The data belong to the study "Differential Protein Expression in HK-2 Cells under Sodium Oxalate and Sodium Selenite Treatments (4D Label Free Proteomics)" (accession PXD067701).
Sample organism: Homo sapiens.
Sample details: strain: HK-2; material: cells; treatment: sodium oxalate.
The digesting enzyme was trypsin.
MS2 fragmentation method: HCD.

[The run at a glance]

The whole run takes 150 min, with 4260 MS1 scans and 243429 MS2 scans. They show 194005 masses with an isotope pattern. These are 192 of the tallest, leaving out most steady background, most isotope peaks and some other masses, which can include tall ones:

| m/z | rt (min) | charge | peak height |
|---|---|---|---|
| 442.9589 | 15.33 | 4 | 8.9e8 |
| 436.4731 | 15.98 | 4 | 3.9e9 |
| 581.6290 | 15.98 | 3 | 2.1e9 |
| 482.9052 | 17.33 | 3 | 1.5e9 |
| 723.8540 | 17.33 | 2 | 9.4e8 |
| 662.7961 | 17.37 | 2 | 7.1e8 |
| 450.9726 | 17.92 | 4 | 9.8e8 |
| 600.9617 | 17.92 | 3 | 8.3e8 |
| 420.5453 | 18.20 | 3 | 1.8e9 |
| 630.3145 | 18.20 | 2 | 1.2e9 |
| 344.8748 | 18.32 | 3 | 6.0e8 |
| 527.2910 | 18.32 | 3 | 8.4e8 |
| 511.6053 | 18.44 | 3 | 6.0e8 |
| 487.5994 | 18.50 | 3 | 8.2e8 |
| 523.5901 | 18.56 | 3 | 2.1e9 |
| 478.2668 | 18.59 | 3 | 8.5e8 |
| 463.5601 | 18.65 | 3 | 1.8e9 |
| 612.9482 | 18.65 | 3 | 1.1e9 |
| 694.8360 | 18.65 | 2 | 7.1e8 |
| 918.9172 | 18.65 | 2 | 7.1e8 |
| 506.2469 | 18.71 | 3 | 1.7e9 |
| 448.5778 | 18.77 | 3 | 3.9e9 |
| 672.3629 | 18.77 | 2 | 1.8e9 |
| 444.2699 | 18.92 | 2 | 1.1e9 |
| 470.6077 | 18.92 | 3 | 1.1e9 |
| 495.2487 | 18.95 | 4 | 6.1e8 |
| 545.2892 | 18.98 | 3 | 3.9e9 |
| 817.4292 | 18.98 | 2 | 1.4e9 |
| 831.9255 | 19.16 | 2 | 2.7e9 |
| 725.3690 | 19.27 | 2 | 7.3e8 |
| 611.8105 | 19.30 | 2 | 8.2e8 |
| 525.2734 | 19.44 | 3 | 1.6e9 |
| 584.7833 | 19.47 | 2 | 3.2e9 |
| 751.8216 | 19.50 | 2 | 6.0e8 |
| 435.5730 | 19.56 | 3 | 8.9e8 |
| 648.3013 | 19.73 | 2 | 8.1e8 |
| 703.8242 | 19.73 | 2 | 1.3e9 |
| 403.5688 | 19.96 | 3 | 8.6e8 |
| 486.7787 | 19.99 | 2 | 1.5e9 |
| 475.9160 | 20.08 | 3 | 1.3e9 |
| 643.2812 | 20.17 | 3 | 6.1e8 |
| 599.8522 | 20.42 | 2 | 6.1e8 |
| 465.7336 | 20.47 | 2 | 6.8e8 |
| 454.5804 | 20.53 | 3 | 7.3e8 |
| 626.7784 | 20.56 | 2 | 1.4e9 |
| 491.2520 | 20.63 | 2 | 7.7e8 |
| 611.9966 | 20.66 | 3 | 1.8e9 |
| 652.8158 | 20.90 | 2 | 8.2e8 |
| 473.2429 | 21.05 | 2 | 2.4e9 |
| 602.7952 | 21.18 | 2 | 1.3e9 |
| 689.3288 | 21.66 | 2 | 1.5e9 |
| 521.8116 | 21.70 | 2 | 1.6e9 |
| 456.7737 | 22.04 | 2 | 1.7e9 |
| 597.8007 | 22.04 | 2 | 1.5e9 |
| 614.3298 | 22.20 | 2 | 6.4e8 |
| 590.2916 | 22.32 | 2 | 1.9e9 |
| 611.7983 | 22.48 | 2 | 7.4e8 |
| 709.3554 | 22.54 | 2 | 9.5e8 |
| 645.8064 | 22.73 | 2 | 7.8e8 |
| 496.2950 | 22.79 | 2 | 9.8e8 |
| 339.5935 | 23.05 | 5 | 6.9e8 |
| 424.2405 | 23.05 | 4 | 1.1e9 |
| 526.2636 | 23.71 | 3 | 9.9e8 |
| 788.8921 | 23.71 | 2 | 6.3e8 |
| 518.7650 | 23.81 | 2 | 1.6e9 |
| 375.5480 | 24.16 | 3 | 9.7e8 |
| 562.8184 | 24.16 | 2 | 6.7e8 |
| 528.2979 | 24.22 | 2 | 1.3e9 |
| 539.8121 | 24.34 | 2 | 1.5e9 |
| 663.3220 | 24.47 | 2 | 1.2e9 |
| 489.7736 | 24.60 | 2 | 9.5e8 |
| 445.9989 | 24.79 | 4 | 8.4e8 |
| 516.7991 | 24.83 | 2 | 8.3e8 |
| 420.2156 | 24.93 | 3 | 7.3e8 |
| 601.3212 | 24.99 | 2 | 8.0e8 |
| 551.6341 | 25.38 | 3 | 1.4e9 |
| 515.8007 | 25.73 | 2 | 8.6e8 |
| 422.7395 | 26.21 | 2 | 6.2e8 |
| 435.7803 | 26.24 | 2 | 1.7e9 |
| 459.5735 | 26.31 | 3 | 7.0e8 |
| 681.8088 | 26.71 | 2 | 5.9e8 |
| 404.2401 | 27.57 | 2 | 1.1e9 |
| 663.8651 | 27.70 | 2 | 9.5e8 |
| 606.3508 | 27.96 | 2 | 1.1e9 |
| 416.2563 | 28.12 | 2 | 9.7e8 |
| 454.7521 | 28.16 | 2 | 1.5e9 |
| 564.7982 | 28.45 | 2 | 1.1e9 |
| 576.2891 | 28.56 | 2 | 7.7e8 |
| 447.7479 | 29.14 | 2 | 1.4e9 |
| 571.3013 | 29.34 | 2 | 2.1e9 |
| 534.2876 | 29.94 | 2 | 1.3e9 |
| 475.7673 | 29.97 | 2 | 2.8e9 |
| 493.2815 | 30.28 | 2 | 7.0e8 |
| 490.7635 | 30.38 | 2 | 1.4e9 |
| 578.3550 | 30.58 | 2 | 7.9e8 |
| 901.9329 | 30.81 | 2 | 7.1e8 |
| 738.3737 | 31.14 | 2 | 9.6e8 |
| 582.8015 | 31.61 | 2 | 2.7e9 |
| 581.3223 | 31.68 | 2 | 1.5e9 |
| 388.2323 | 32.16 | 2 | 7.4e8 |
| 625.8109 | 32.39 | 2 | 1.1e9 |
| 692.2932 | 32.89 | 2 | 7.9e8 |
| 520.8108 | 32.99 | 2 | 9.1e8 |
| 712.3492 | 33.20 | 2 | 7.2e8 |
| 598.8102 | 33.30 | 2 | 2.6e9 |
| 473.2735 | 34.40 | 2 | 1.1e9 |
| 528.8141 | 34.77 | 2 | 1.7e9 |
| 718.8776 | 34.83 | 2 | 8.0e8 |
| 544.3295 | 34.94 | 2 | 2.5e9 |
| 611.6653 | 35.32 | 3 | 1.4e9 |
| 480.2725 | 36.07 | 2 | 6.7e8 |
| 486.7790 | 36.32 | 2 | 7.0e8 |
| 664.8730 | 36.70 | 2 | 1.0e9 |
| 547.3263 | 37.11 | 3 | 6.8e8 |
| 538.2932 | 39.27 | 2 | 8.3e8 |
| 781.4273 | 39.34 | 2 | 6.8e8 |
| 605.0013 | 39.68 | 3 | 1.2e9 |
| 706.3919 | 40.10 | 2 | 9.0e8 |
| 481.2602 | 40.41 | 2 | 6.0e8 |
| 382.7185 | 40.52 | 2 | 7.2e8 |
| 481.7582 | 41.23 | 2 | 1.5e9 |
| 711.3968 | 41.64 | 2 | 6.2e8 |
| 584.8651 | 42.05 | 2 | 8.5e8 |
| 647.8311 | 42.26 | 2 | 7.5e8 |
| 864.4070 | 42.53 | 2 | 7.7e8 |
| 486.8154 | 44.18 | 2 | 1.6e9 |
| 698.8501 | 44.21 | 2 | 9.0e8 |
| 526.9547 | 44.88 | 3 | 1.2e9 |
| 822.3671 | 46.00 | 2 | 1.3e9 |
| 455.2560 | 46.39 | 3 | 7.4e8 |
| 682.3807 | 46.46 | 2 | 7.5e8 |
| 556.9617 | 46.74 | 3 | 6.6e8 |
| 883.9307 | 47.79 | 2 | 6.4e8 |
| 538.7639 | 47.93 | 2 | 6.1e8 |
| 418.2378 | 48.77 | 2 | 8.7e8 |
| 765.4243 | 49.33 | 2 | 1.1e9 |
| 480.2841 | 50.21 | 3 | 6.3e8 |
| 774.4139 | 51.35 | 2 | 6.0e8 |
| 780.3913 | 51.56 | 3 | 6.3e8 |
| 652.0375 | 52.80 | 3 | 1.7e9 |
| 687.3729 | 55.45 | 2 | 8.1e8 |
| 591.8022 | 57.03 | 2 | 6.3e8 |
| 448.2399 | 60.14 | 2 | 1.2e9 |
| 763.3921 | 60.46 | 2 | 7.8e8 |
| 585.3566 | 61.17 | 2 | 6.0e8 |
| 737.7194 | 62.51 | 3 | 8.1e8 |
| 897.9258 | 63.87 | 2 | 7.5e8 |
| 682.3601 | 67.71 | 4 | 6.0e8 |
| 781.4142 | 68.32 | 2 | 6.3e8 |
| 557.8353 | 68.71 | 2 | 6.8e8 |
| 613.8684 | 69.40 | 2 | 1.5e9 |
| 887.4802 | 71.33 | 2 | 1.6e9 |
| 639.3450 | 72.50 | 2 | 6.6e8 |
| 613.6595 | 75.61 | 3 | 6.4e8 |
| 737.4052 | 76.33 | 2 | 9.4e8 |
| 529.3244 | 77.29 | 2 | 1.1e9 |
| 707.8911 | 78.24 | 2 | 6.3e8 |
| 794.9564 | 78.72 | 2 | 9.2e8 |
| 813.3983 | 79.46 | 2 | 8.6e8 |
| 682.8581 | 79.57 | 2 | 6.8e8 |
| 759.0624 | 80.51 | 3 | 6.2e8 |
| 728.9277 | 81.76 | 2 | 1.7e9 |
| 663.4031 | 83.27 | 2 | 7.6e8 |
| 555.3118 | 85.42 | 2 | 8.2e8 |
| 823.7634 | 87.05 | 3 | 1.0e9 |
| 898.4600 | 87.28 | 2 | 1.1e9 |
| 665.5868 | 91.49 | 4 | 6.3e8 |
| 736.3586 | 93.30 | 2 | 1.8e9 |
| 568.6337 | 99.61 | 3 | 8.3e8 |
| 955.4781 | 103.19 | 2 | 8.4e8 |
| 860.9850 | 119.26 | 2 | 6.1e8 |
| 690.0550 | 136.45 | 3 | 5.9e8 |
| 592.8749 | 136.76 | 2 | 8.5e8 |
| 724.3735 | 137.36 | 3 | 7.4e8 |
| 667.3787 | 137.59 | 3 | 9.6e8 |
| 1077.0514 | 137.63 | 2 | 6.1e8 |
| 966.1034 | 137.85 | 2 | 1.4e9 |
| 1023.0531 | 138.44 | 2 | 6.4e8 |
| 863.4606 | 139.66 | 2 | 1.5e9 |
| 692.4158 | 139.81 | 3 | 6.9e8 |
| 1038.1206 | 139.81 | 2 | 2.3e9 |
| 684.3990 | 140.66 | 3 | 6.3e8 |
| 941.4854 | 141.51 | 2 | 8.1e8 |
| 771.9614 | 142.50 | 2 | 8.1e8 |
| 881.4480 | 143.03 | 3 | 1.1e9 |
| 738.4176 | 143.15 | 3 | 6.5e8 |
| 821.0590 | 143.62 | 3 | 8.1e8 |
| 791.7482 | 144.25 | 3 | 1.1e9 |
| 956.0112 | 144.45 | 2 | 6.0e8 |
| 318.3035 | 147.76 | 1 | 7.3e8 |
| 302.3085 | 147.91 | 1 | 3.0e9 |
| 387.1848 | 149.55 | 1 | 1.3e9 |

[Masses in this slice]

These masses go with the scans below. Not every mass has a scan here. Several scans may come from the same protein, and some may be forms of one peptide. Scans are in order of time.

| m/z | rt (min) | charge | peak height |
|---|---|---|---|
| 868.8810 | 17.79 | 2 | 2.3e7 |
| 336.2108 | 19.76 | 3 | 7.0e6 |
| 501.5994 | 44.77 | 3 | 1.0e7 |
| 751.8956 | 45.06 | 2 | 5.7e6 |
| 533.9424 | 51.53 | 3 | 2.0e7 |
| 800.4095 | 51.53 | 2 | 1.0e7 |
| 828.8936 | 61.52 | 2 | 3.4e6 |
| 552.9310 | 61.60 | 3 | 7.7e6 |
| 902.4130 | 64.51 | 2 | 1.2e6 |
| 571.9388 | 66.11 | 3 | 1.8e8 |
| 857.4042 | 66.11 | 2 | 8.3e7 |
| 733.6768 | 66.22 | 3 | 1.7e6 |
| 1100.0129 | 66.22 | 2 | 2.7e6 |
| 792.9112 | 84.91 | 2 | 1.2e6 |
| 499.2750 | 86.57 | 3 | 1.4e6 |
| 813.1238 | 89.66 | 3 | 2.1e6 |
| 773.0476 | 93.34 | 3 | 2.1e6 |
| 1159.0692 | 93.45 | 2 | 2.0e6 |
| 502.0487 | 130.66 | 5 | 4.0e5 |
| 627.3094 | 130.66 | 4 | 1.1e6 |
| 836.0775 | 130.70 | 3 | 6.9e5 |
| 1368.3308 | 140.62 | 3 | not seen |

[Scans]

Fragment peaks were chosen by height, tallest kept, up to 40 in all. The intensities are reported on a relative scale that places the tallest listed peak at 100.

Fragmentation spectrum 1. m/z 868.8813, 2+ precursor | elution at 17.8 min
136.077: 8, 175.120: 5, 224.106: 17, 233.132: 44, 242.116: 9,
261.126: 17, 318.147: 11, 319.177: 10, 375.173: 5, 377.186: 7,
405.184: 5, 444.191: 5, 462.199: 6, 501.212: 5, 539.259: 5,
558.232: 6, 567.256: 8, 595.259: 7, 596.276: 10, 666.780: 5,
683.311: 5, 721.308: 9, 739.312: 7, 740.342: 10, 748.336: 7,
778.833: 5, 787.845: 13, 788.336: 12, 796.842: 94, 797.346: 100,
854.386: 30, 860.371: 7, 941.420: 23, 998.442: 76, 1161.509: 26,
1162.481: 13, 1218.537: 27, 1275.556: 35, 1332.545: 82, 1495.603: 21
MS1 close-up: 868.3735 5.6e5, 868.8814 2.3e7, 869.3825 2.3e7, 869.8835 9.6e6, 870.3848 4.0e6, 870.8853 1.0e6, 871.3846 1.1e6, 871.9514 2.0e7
Hits:
* GSPYGGGYGSGGGSGGYGSR	very high
Protein: Heterogeneous nuclear ribonucleoprotein A3 (HNRNPA3, P51991)
Ion assignments:
immonium Y: 136.077
y1: 175.120
b3-18: 224.106
PY-28 internal: 233.132
b3: 242.116
PY internal: 261.126
PYG internal: 318.147
y3: 319.177
PYGG internal: 375.173
a4: 377.186
b4: 405.184
b5-18: 444.191
b5: 462.199
b6-18: 501.212
y5: 539.259
b7-18: 558.232
PYGGGY internal: 595.259
y6: 596.276
y16^2: 666.780
y7: 683.311
b8-18: 721.308
b8: 739.312
y8: 740.342
y18-18^2: 787.845
y18-17^2: 788.336
y18^2: 796.842
y9: 797.346
y10: 854.386
prec-17^2: 860.371
y11: 941.420
y12: 998.442
y13: 1161.509
y14: 1218.537
y15: 1275.556
y16: 1332.545
y17: 1495.603

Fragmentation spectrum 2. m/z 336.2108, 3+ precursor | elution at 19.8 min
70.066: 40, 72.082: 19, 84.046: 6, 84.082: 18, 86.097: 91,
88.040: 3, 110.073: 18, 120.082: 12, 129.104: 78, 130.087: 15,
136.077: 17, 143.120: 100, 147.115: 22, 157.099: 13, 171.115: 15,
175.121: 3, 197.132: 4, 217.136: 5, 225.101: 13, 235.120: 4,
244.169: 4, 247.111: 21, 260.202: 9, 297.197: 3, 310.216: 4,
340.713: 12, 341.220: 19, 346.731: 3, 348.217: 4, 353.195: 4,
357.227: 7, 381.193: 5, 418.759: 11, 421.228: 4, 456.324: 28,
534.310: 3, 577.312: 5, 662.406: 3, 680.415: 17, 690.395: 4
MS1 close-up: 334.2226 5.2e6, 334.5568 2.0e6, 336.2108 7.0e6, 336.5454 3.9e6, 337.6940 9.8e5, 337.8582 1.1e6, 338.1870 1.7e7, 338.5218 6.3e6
Hits:
* GLGVSHPVLK	very high
Protein: Cytochrome b-c1 complex subunit 2, mitochondrial (UQCRC2, P22695)
Ion assignments:
immonium P: 70.066
immonium V: 72.082
immonium K-17: 84.082
immonium L/I: 86.097
immonium H: 110.073
y1-18: 129.104
y1-17: 130.087
a2: 143.120
y1: 147.115
GV internal: 157.099
b2: 171.115
PV internal: 197.132
SH internal: 225.101
y2: 260.202
y5^2: 297.197
PVL internal: 310.216
y6^2: 340.713
GVSH internal: 381.193
y8^2: 418.759
VSHP internal: 421.228
y4: 456.324
y6-18: 662.406
y6: 680.415

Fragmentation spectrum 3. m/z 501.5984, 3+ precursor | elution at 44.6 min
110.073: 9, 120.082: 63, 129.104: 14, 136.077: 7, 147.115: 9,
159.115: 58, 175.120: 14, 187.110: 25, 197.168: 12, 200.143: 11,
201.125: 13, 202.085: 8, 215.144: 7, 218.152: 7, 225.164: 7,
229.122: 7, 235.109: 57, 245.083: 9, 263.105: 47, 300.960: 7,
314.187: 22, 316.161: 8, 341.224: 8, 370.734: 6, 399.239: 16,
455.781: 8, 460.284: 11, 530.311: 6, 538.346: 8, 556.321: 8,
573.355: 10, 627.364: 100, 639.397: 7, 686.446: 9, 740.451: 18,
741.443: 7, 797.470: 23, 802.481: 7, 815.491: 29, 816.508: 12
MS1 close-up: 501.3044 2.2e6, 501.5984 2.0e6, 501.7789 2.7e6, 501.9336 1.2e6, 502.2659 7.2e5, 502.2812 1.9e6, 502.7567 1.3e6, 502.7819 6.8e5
Hits:
* EDFSNLGTTHLLR	very high
Protein: Cytochrome b-c1 complex subunit 2, mitochondrial (UQCRC2, P22695)
Ion assignments:
immonium H: 110.073
immonium F: 120.082
y1: 175.120
b2: 245.083
y7^2: 399.239
y8^2: 455.781
y4: 538.346
y10^2: 556.321
y5: 639.397
y6: 740.451
y7: 797.470

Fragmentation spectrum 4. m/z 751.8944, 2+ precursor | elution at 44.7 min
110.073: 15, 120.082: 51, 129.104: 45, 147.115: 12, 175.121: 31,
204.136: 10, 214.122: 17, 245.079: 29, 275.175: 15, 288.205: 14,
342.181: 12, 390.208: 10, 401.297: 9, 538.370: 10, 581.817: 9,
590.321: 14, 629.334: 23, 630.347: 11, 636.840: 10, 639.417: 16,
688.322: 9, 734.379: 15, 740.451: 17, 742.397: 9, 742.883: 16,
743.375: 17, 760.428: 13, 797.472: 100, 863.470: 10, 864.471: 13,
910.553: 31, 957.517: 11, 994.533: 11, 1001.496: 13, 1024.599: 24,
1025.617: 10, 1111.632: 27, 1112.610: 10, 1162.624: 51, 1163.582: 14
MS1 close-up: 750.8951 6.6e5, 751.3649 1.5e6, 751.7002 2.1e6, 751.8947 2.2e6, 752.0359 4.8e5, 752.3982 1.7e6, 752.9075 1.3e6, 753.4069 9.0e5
Same neutral mass as scan 3, at another charge and at about the same time. Shared peaks include scan 3's b2, y1, y6 and y7.
Hits:
* EDFSNLGTTHLLR	very high
Protein: Cytochrome b-c1 complex subunit 2, mitochondrial (UQCRC2, P22695)
Ion assignments:
immonium H: 110.073
immonium F: 120.082
y1: 175.121
b2: 245.079
y2: 288.205
y3: 401.297
y6: 740.451
prec-18^2: 742.883
prec-17^2: 743.375
y7: 797.472
y8: 910.553
y9: 1024.599
y10: 1111.632

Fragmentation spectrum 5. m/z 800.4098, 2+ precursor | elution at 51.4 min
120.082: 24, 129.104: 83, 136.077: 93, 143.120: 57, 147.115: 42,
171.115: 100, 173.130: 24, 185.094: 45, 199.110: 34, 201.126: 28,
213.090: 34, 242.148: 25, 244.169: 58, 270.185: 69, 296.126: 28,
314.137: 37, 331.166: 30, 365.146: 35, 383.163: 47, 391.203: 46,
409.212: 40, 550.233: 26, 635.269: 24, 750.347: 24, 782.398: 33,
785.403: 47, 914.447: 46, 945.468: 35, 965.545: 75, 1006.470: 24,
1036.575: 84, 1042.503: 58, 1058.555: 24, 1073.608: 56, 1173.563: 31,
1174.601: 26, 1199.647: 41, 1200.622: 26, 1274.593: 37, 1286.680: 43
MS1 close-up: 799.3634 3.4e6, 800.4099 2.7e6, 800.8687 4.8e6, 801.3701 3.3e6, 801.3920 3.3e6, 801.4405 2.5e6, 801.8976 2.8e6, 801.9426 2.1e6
Hits:
* DPTSYAGYIEDLKK	high
Protein: Sodium/potassium-transporting ATPase subunit beta-3 (ATP1B3, P54709)
Ion assignments:
y1-18: 129.104
immonium Y: 136.077
y1: 147.115
a2: 185.094
b2: 213.090
b3-18: 296.126
b3: 314.137
b4-18: 383.163
y8: 965.545
y9: 1036.575
y10: 1199.647
y11: 1286.680

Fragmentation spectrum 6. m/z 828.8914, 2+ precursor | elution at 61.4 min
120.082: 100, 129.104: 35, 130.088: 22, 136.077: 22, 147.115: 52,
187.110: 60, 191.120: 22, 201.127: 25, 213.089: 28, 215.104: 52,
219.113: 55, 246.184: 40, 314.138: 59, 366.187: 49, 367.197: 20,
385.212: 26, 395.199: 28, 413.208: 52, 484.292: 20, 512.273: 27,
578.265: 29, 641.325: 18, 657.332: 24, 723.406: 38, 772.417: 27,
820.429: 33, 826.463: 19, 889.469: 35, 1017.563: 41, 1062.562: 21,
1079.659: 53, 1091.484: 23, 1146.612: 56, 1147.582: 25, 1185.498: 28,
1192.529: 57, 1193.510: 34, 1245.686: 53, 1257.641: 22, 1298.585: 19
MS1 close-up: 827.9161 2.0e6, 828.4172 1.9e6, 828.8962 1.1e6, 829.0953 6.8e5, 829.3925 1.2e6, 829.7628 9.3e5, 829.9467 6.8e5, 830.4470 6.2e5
Hits:
* FAFVTFDDHDTVDK	high
Protein: Heterogeneous nuclear ribonucleoprotein A3 (HNRNPA3, P51991)
Ion assignments:
immonium F: 120.082
y1-18: 129.104
y1-17: 130.088
y1: 147.115
a2: 191.120
b2: 219.113
b3: 366.187
y9: 1091.484
y10: 1192.529

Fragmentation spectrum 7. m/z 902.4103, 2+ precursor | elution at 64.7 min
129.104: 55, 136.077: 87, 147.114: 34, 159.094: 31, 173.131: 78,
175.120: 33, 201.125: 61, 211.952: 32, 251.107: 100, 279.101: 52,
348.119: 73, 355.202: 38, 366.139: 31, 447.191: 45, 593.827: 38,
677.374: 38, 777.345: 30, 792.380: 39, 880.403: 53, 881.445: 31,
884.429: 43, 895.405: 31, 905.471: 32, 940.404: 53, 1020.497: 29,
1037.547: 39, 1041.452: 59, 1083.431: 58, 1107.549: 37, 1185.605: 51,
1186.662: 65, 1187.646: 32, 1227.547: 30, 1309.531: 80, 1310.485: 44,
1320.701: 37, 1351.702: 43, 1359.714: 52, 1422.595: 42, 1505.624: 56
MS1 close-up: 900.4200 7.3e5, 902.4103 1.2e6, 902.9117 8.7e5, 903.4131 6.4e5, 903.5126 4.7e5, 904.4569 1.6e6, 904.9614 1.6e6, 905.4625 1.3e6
Hits:
* DYSVTYGHC[+57.0215]PEITVY	moderate
Protein: Carboxypeptidase D (CPD, O75976), if the peptide is right
Ion assignments:
immonium Y: 136.077
a2: 251.107
b2: 279.101
b3-18: 348.119
b4-18: 447.191
b9: 1083.431
b11: 1309.531
b12: 1422.595
b13-18: 1505.624

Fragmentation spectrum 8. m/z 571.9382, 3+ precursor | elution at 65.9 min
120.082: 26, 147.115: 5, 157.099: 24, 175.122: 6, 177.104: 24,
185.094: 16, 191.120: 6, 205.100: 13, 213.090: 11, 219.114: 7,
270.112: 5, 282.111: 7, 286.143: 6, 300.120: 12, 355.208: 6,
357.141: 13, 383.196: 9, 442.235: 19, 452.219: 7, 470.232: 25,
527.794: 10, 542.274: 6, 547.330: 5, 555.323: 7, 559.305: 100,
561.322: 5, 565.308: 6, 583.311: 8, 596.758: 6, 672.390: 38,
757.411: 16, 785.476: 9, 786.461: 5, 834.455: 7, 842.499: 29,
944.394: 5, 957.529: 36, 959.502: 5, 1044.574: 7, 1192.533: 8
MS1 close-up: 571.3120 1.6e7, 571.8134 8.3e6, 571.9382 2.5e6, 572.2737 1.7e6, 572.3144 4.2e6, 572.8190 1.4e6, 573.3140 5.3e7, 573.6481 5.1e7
Hits:
* GFAFVTFDDHDTVDK	high
Protein: Heterogeneous nuclear ribonucleoprotein A3 (HNRNPA3, P51991)
Ion assignments:
immonium F: 120.082
y1: 147.115
a2: 177.104
b2: 205.100
y10^2: 596.758
y8: 944.394
y10: 1192.533

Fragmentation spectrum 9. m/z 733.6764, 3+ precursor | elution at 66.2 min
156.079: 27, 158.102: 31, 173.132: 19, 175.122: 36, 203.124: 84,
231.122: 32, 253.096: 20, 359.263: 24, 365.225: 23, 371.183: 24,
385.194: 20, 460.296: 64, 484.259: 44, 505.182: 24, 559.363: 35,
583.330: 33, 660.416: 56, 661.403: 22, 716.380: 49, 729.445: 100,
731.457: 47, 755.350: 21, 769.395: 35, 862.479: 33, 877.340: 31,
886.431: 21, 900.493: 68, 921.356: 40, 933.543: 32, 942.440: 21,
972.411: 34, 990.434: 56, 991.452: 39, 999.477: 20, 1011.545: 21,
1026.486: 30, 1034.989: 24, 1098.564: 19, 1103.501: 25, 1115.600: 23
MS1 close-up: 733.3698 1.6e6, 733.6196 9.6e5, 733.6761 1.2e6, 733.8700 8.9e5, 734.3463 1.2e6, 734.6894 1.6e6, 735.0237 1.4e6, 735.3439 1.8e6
Hits:
* SGMNDPDFGYSQGNPC[+57.0215]ILVK	high
Protein: Sodium/potassium-transporting ATPase subunit beta-3 (ATP1B3, P54709)
Ion assignments:
y3: 359.263
y6^2: 365.225
b5: 505.182
y6: 729.445
y8: 900.493
b9: 921.356
y9-17: 1011.545
y10-17: 1098.564
y10: 1115.600

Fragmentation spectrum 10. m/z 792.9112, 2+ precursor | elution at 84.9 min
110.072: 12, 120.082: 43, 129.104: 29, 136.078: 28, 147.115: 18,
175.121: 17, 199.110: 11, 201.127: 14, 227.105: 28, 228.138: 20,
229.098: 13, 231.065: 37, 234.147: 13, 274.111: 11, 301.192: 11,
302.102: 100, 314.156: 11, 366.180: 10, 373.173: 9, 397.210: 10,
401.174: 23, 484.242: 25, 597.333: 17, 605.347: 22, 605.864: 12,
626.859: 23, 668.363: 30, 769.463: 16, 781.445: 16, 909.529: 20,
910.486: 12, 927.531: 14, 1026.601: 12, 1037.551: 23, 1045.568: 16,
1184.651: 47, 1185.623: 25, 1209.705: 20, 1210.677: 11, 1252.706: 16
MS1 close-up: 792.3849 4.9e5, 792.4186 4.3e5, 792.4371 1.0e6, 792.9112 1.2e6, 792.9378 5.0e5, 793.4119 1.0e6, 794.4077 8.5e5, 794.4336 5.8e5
Hits:
* DDAVFQQIALSYSK	very high
Protein: Carboxypeptidase D (CPD, O75976)
Ion assignments:
immonium F: 120.082
y1-18: 129.104
immonium Y: 136.078
y1: 147.115
LS internal: 201.127
b2: 231.065
y2: 234.147
a3: 274.111
b3: 302.102
a4: 373.173
y3: 397.210
b4: 401.174
y4: 484.242
y5: 597.333
y6: 668.363
y7: 781.445
y8: 909.529
y9: 1037.551
y10: 1184.651

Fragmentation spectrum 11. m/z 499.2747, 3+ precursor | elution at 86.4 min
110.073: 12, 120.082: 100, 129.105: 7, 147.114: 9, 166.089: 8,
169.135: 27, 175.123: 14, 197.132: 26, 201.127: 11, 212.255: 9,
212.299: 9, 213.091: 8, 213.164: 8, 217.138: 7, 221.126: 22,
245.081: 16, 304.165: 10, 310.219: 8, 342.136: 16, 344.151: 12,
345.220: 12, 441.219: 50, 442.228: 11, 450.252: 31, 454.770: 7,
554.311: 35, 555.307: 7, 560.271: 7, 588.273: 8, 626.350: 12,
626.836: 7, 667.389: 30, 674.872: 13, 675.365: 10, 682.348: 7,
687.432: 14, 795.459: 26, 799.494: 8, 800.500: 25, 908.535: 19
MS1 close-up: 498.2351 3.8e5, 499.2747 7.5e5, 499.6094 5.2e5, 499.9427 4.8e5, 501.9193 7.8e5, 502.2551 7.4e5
Hits:
* FPDEVLQLIHER	very high
Protein: Mitochondrial tRNA methylthiotransferase CDK5RAP1 (CDK5RAP1, Q96SZ6)
Ion assignments:
immonium H: 110.073
immonium F: 120.082
y1: 175.123
PD internal: 213.091
a2: 217.138
DE internal: 245.081
y2: 304.165
PDE internal: 342.136
DEV internal: 344.151
y3: 441.219
y11^3: 450.252
y7^2: 454.770
y4: 554.311
b5: 588.273
y10^2: 626.350
y5: 667.389
y11^2: 674.872
PDEVLQ internal: 682.348
y6: 795.459
y7: 908.535

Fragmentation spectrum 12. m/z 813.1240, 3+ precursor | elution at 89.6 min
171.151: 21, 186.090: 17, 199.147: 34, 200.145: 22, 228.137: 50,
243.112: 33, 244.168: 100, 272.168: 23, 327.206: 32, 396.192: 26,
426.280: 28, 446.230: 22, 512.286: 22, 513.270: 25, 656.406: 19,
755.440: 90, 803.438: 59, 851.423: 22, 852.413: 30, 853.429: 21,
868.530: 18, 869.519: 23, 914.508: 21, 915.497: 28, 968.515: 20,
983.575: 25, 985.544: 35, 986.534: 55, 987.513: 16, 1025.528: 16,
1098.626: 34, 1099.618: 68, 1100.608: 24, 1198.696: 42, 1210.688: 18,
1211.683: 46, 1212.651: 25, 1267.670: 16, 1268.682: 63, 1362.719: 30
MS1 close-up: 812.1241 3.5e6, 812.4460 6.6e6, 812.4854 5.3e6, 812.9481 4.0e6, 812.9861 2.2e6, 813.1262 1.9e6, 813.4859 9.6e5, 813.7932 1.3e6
Hits: unidentified

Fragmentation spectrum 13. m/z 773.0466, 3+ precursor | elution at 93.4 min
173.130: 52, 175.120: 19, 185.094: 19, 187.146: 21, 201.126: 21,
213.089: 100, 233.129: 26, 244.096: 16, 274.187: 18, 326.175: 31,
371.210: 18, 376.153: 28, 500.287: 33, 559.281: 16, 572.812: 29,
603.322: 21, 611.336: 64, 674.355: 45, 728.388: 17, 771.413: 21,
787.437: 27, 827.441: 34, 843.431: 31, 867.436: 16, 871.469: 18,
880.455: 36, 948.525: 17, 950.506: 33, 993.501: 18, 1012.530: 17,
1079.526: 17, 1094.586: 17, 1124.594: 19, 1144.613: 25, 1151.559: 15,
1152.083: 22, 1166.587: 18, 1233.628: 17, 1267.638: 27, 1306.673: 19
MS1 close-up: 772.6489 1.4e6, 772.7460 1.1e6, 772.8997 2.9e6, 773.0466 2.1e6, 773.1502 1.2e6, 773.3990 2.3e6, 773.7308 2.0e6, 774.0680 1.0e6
Hits:
* SFPDQFSTGEPPALDEVPEVR	high
Protein: Carboxypeptidase D (CPD, O75976)
Ion assignments:
y1: 175.120
y2: 274.187
y4: 500.287
y11^2: 611.336
y6: 728.388
y7: 843.431
y18^2: 993.501
y10: 1124.594

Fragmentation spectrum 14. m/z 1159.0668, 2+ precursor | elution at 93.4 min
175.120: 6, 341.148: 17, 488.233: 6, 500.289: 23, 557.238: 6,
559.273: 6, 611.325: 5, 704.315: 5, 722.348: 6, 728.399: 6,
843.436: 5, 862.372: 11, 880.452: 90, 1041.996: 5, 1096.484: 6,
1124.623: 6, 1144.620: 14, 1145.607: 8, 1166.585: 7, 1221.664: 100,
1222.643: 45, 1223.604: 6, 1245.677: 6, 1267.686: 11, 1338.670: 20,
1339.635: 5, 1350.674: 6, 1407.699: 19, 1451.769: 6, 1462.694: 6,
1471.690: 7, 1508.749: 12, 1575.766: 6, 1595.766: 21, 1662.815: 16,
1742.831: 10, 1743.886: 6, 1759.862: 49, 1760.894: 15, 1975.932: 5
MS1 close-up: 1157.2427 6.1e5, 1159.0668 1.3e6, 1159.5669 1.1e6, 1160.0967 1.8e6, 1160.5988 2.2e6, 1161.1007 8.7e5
The same neutral mass as scan 13, in a different charge state and at about the same time. The peaks in common include that scan's y1, y4, y6, y7 and y11^2.
Hits:
* SFPDQFSTGEPPALDEVPEVR	very high
Protein: Carboxypeptidase D (CPD, O75976)
Ion assignments:
y1: 175.120
y4: 500.289
b5-18: 557.238
y11^2: 611.325
b6-18: 704.315
y6: 728.399
y7: 843.436
y19^2: 1041.996
y11: 1221.664
y12: 1350.674
y13: 1407.699
y14: 1508.749
y15: 1595.766
y16: 1742.831

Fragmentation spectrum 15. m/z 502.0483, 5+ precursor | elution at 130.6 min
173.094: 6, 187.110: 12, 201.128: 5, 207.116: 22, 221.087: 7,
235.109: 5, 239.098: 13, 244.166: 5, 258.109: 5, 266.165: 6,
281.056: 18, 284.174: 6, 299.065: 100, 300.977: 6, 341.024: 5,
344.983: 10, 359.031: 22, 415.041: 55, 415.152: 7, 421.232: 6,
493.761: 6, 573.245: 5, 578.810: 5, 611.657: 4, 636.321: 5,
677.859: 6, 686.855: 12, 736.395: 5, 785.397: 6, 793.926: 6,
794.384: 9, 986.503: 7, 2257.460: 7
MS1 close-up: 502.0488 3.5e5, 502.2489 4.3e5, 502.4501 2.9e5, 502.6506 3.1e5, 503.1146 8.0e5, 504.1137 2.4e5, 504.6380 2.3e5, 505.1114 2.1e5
Hits:
* AEGEWLSFDVTDAVHEWLHHK	high
Protein: Transforming growth factor beta-2 proprotein (TGFB2, P61812)
Ion assignments:
a2: 173.094
b3: 258.109
y2-18: 266.165
y2: 284.174
y3: 421.232
y7^2: 493.761
b5: 573.245
y9^2: 578.810
y10^2: 636.321
y11^2: 686.855
y12^2: 736.395
y13-17^2: 785.397
y7: 986.503

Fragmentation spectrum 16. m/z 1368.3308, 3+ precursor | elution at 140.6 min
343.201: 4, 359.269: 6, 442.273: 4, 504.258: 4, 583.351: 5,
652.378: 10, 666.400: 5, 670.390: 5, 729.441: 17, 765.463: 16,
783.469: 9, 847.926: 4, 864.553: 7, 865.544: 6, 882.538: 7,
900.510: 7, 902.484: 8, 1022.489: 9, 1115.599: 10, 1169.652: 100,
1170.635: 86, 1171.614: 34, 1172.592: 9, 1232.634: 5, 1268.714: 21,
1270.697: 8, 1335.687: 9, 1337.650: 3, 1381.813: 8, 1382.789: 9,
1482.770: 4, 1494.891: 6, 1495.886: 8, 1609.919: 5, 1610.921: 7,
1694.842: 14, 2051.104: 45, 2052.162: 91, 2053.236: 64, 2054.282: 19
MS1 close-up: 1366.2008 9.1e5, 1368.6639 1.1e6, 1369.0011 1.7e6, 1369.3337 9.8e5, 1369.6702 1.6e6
Relative to scan 9, the neutral mass is about 1903.96 Da heavier. Recurring here: that scan's y3, y6, y8 and y10.
Hits:
* GPVYVAC[+57.0215]QFPISLLQAC[+57.0215]SGMNDPDFGYSQGNPC[+57.0215]ILVK	high
Protein: Sodium/potassium-transporting ATPase subunit beta-3 (ATP1B3, P54709)
Ion assignments:
y3: 359.269
y6: 729.441
y15^2: 847.926
y8: 900.510
b9: 1022.489
y10: 1115.599
b11: 1232.634
y12: 1335.687
y13: 1482.770
y15: 1694.842

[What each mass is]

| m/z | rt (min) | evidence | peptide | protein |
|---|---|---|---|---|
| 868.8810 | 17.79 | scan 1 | GSPYGGGYGSGGGSGGYGSR | HNRNPA3 |
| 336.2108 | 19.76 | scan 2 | GLGVSHPVLK | UQCRC2 |
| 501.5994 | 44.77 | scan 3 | EDFSNLGTTHLLR | UQCRC2 |
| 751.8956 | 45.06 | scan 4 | EDFSNLGTTHLLR | UQCRC2 |
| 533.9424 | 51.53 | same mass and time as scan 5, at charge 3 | DPTSYAGYIEDLKK | ATP1B3 |
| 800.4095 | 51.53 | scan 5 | DPTSYAGYIEDLKK | ATP1B3 |
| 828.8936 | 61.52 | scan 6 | FAFVTFDDHDTVDK | HNRNPA3 |
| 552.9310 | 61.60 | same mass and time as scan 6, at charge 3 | FAFVTFDDHDTVDK | HNRNPA3 |
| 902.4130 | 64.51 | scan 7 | DYSVTYGHC[+57.0215]PEITVY (uncertain) | CPD, if the peptide is right |
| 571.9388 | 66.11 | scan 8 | GFAFVTFDDHDTVDK | HNRNPA3 |
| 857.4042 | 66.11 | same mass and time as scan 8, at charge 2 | GFAFVTFDDHDTVDK | HNRNPA3 |
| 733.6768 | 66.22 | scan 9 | SGMNDPDFGYSQGNPC[+57.0215]ILVK | ATP1B3 |
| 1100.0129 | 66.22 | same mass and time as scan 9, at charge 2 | SGMNDPDFGYSQGNPC[+57.0215]ILVK | ATP1B3 |
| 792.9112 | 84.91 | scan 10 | DDAVFQQIALSYSK | CPD |
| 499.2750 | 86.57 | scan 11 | FPDEVLQLIHER | CDK5RAP1 |
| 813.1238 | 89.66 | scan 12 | unknown | - |
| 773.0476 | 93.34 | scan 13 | SFPDQFSTGEPPALDEVPEVR | CPD |
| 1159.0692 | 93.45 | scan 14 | SFPDQFSTGEPPALDEVPEVR | CPD |
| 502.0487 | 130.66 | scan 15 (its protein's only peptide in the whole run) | AEGEWLSFDVTDAVHEWLHHK | TGFB2 (rests on one peptide) |
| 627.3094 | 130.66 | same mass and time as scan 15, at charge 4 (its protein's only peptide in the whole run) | AEGEWLSFDVTDAVHEWLHHK | TGFB2 (rests on one peptide) |
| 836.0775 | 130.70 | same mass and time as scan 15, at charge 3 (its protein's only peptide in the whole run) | AEGEWLSFDVTDAVHEWLHHK | TGFB2 (rests on one peptide) |
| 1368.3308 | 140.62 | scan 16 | GPVYVAC[+57.0215]QFPISLLQAC[+57.0215]SGMNDPDFGYSQGNPC[+57.0215]ILVK | ATP1B3 |

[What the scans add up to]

- Scans 1, 6 and 8: 3 peptides of Heterogeneous nuclear ribonucleoprotein A3 (HNRNPA3, P51991). These scans cover residues 168-182 and 357-376 of its 378 residues.
- Scans 2, 3 and 4: 2 peptides of Cytochrome b-c1 complex subunit 2, mitochondrial (UQCRC2, P22695). These scans cover residues 72-84 and 222-231 of its 453 residues.
- Scans 5, 9 and 16: 3 peptides of Sodium/potassium-transporting ATPase subunit beta-3 (ATP1B3, P54709). These scans cover residues 99-112 and 138-174 of its 279 residues.
- Scans 10, 13 and 14: 2 peptides of Carboxypeptidase D (CPD, O75976). These scans cover residues 219-239 and 696-709 of its 1380 residues. Scan 7 may belong here too.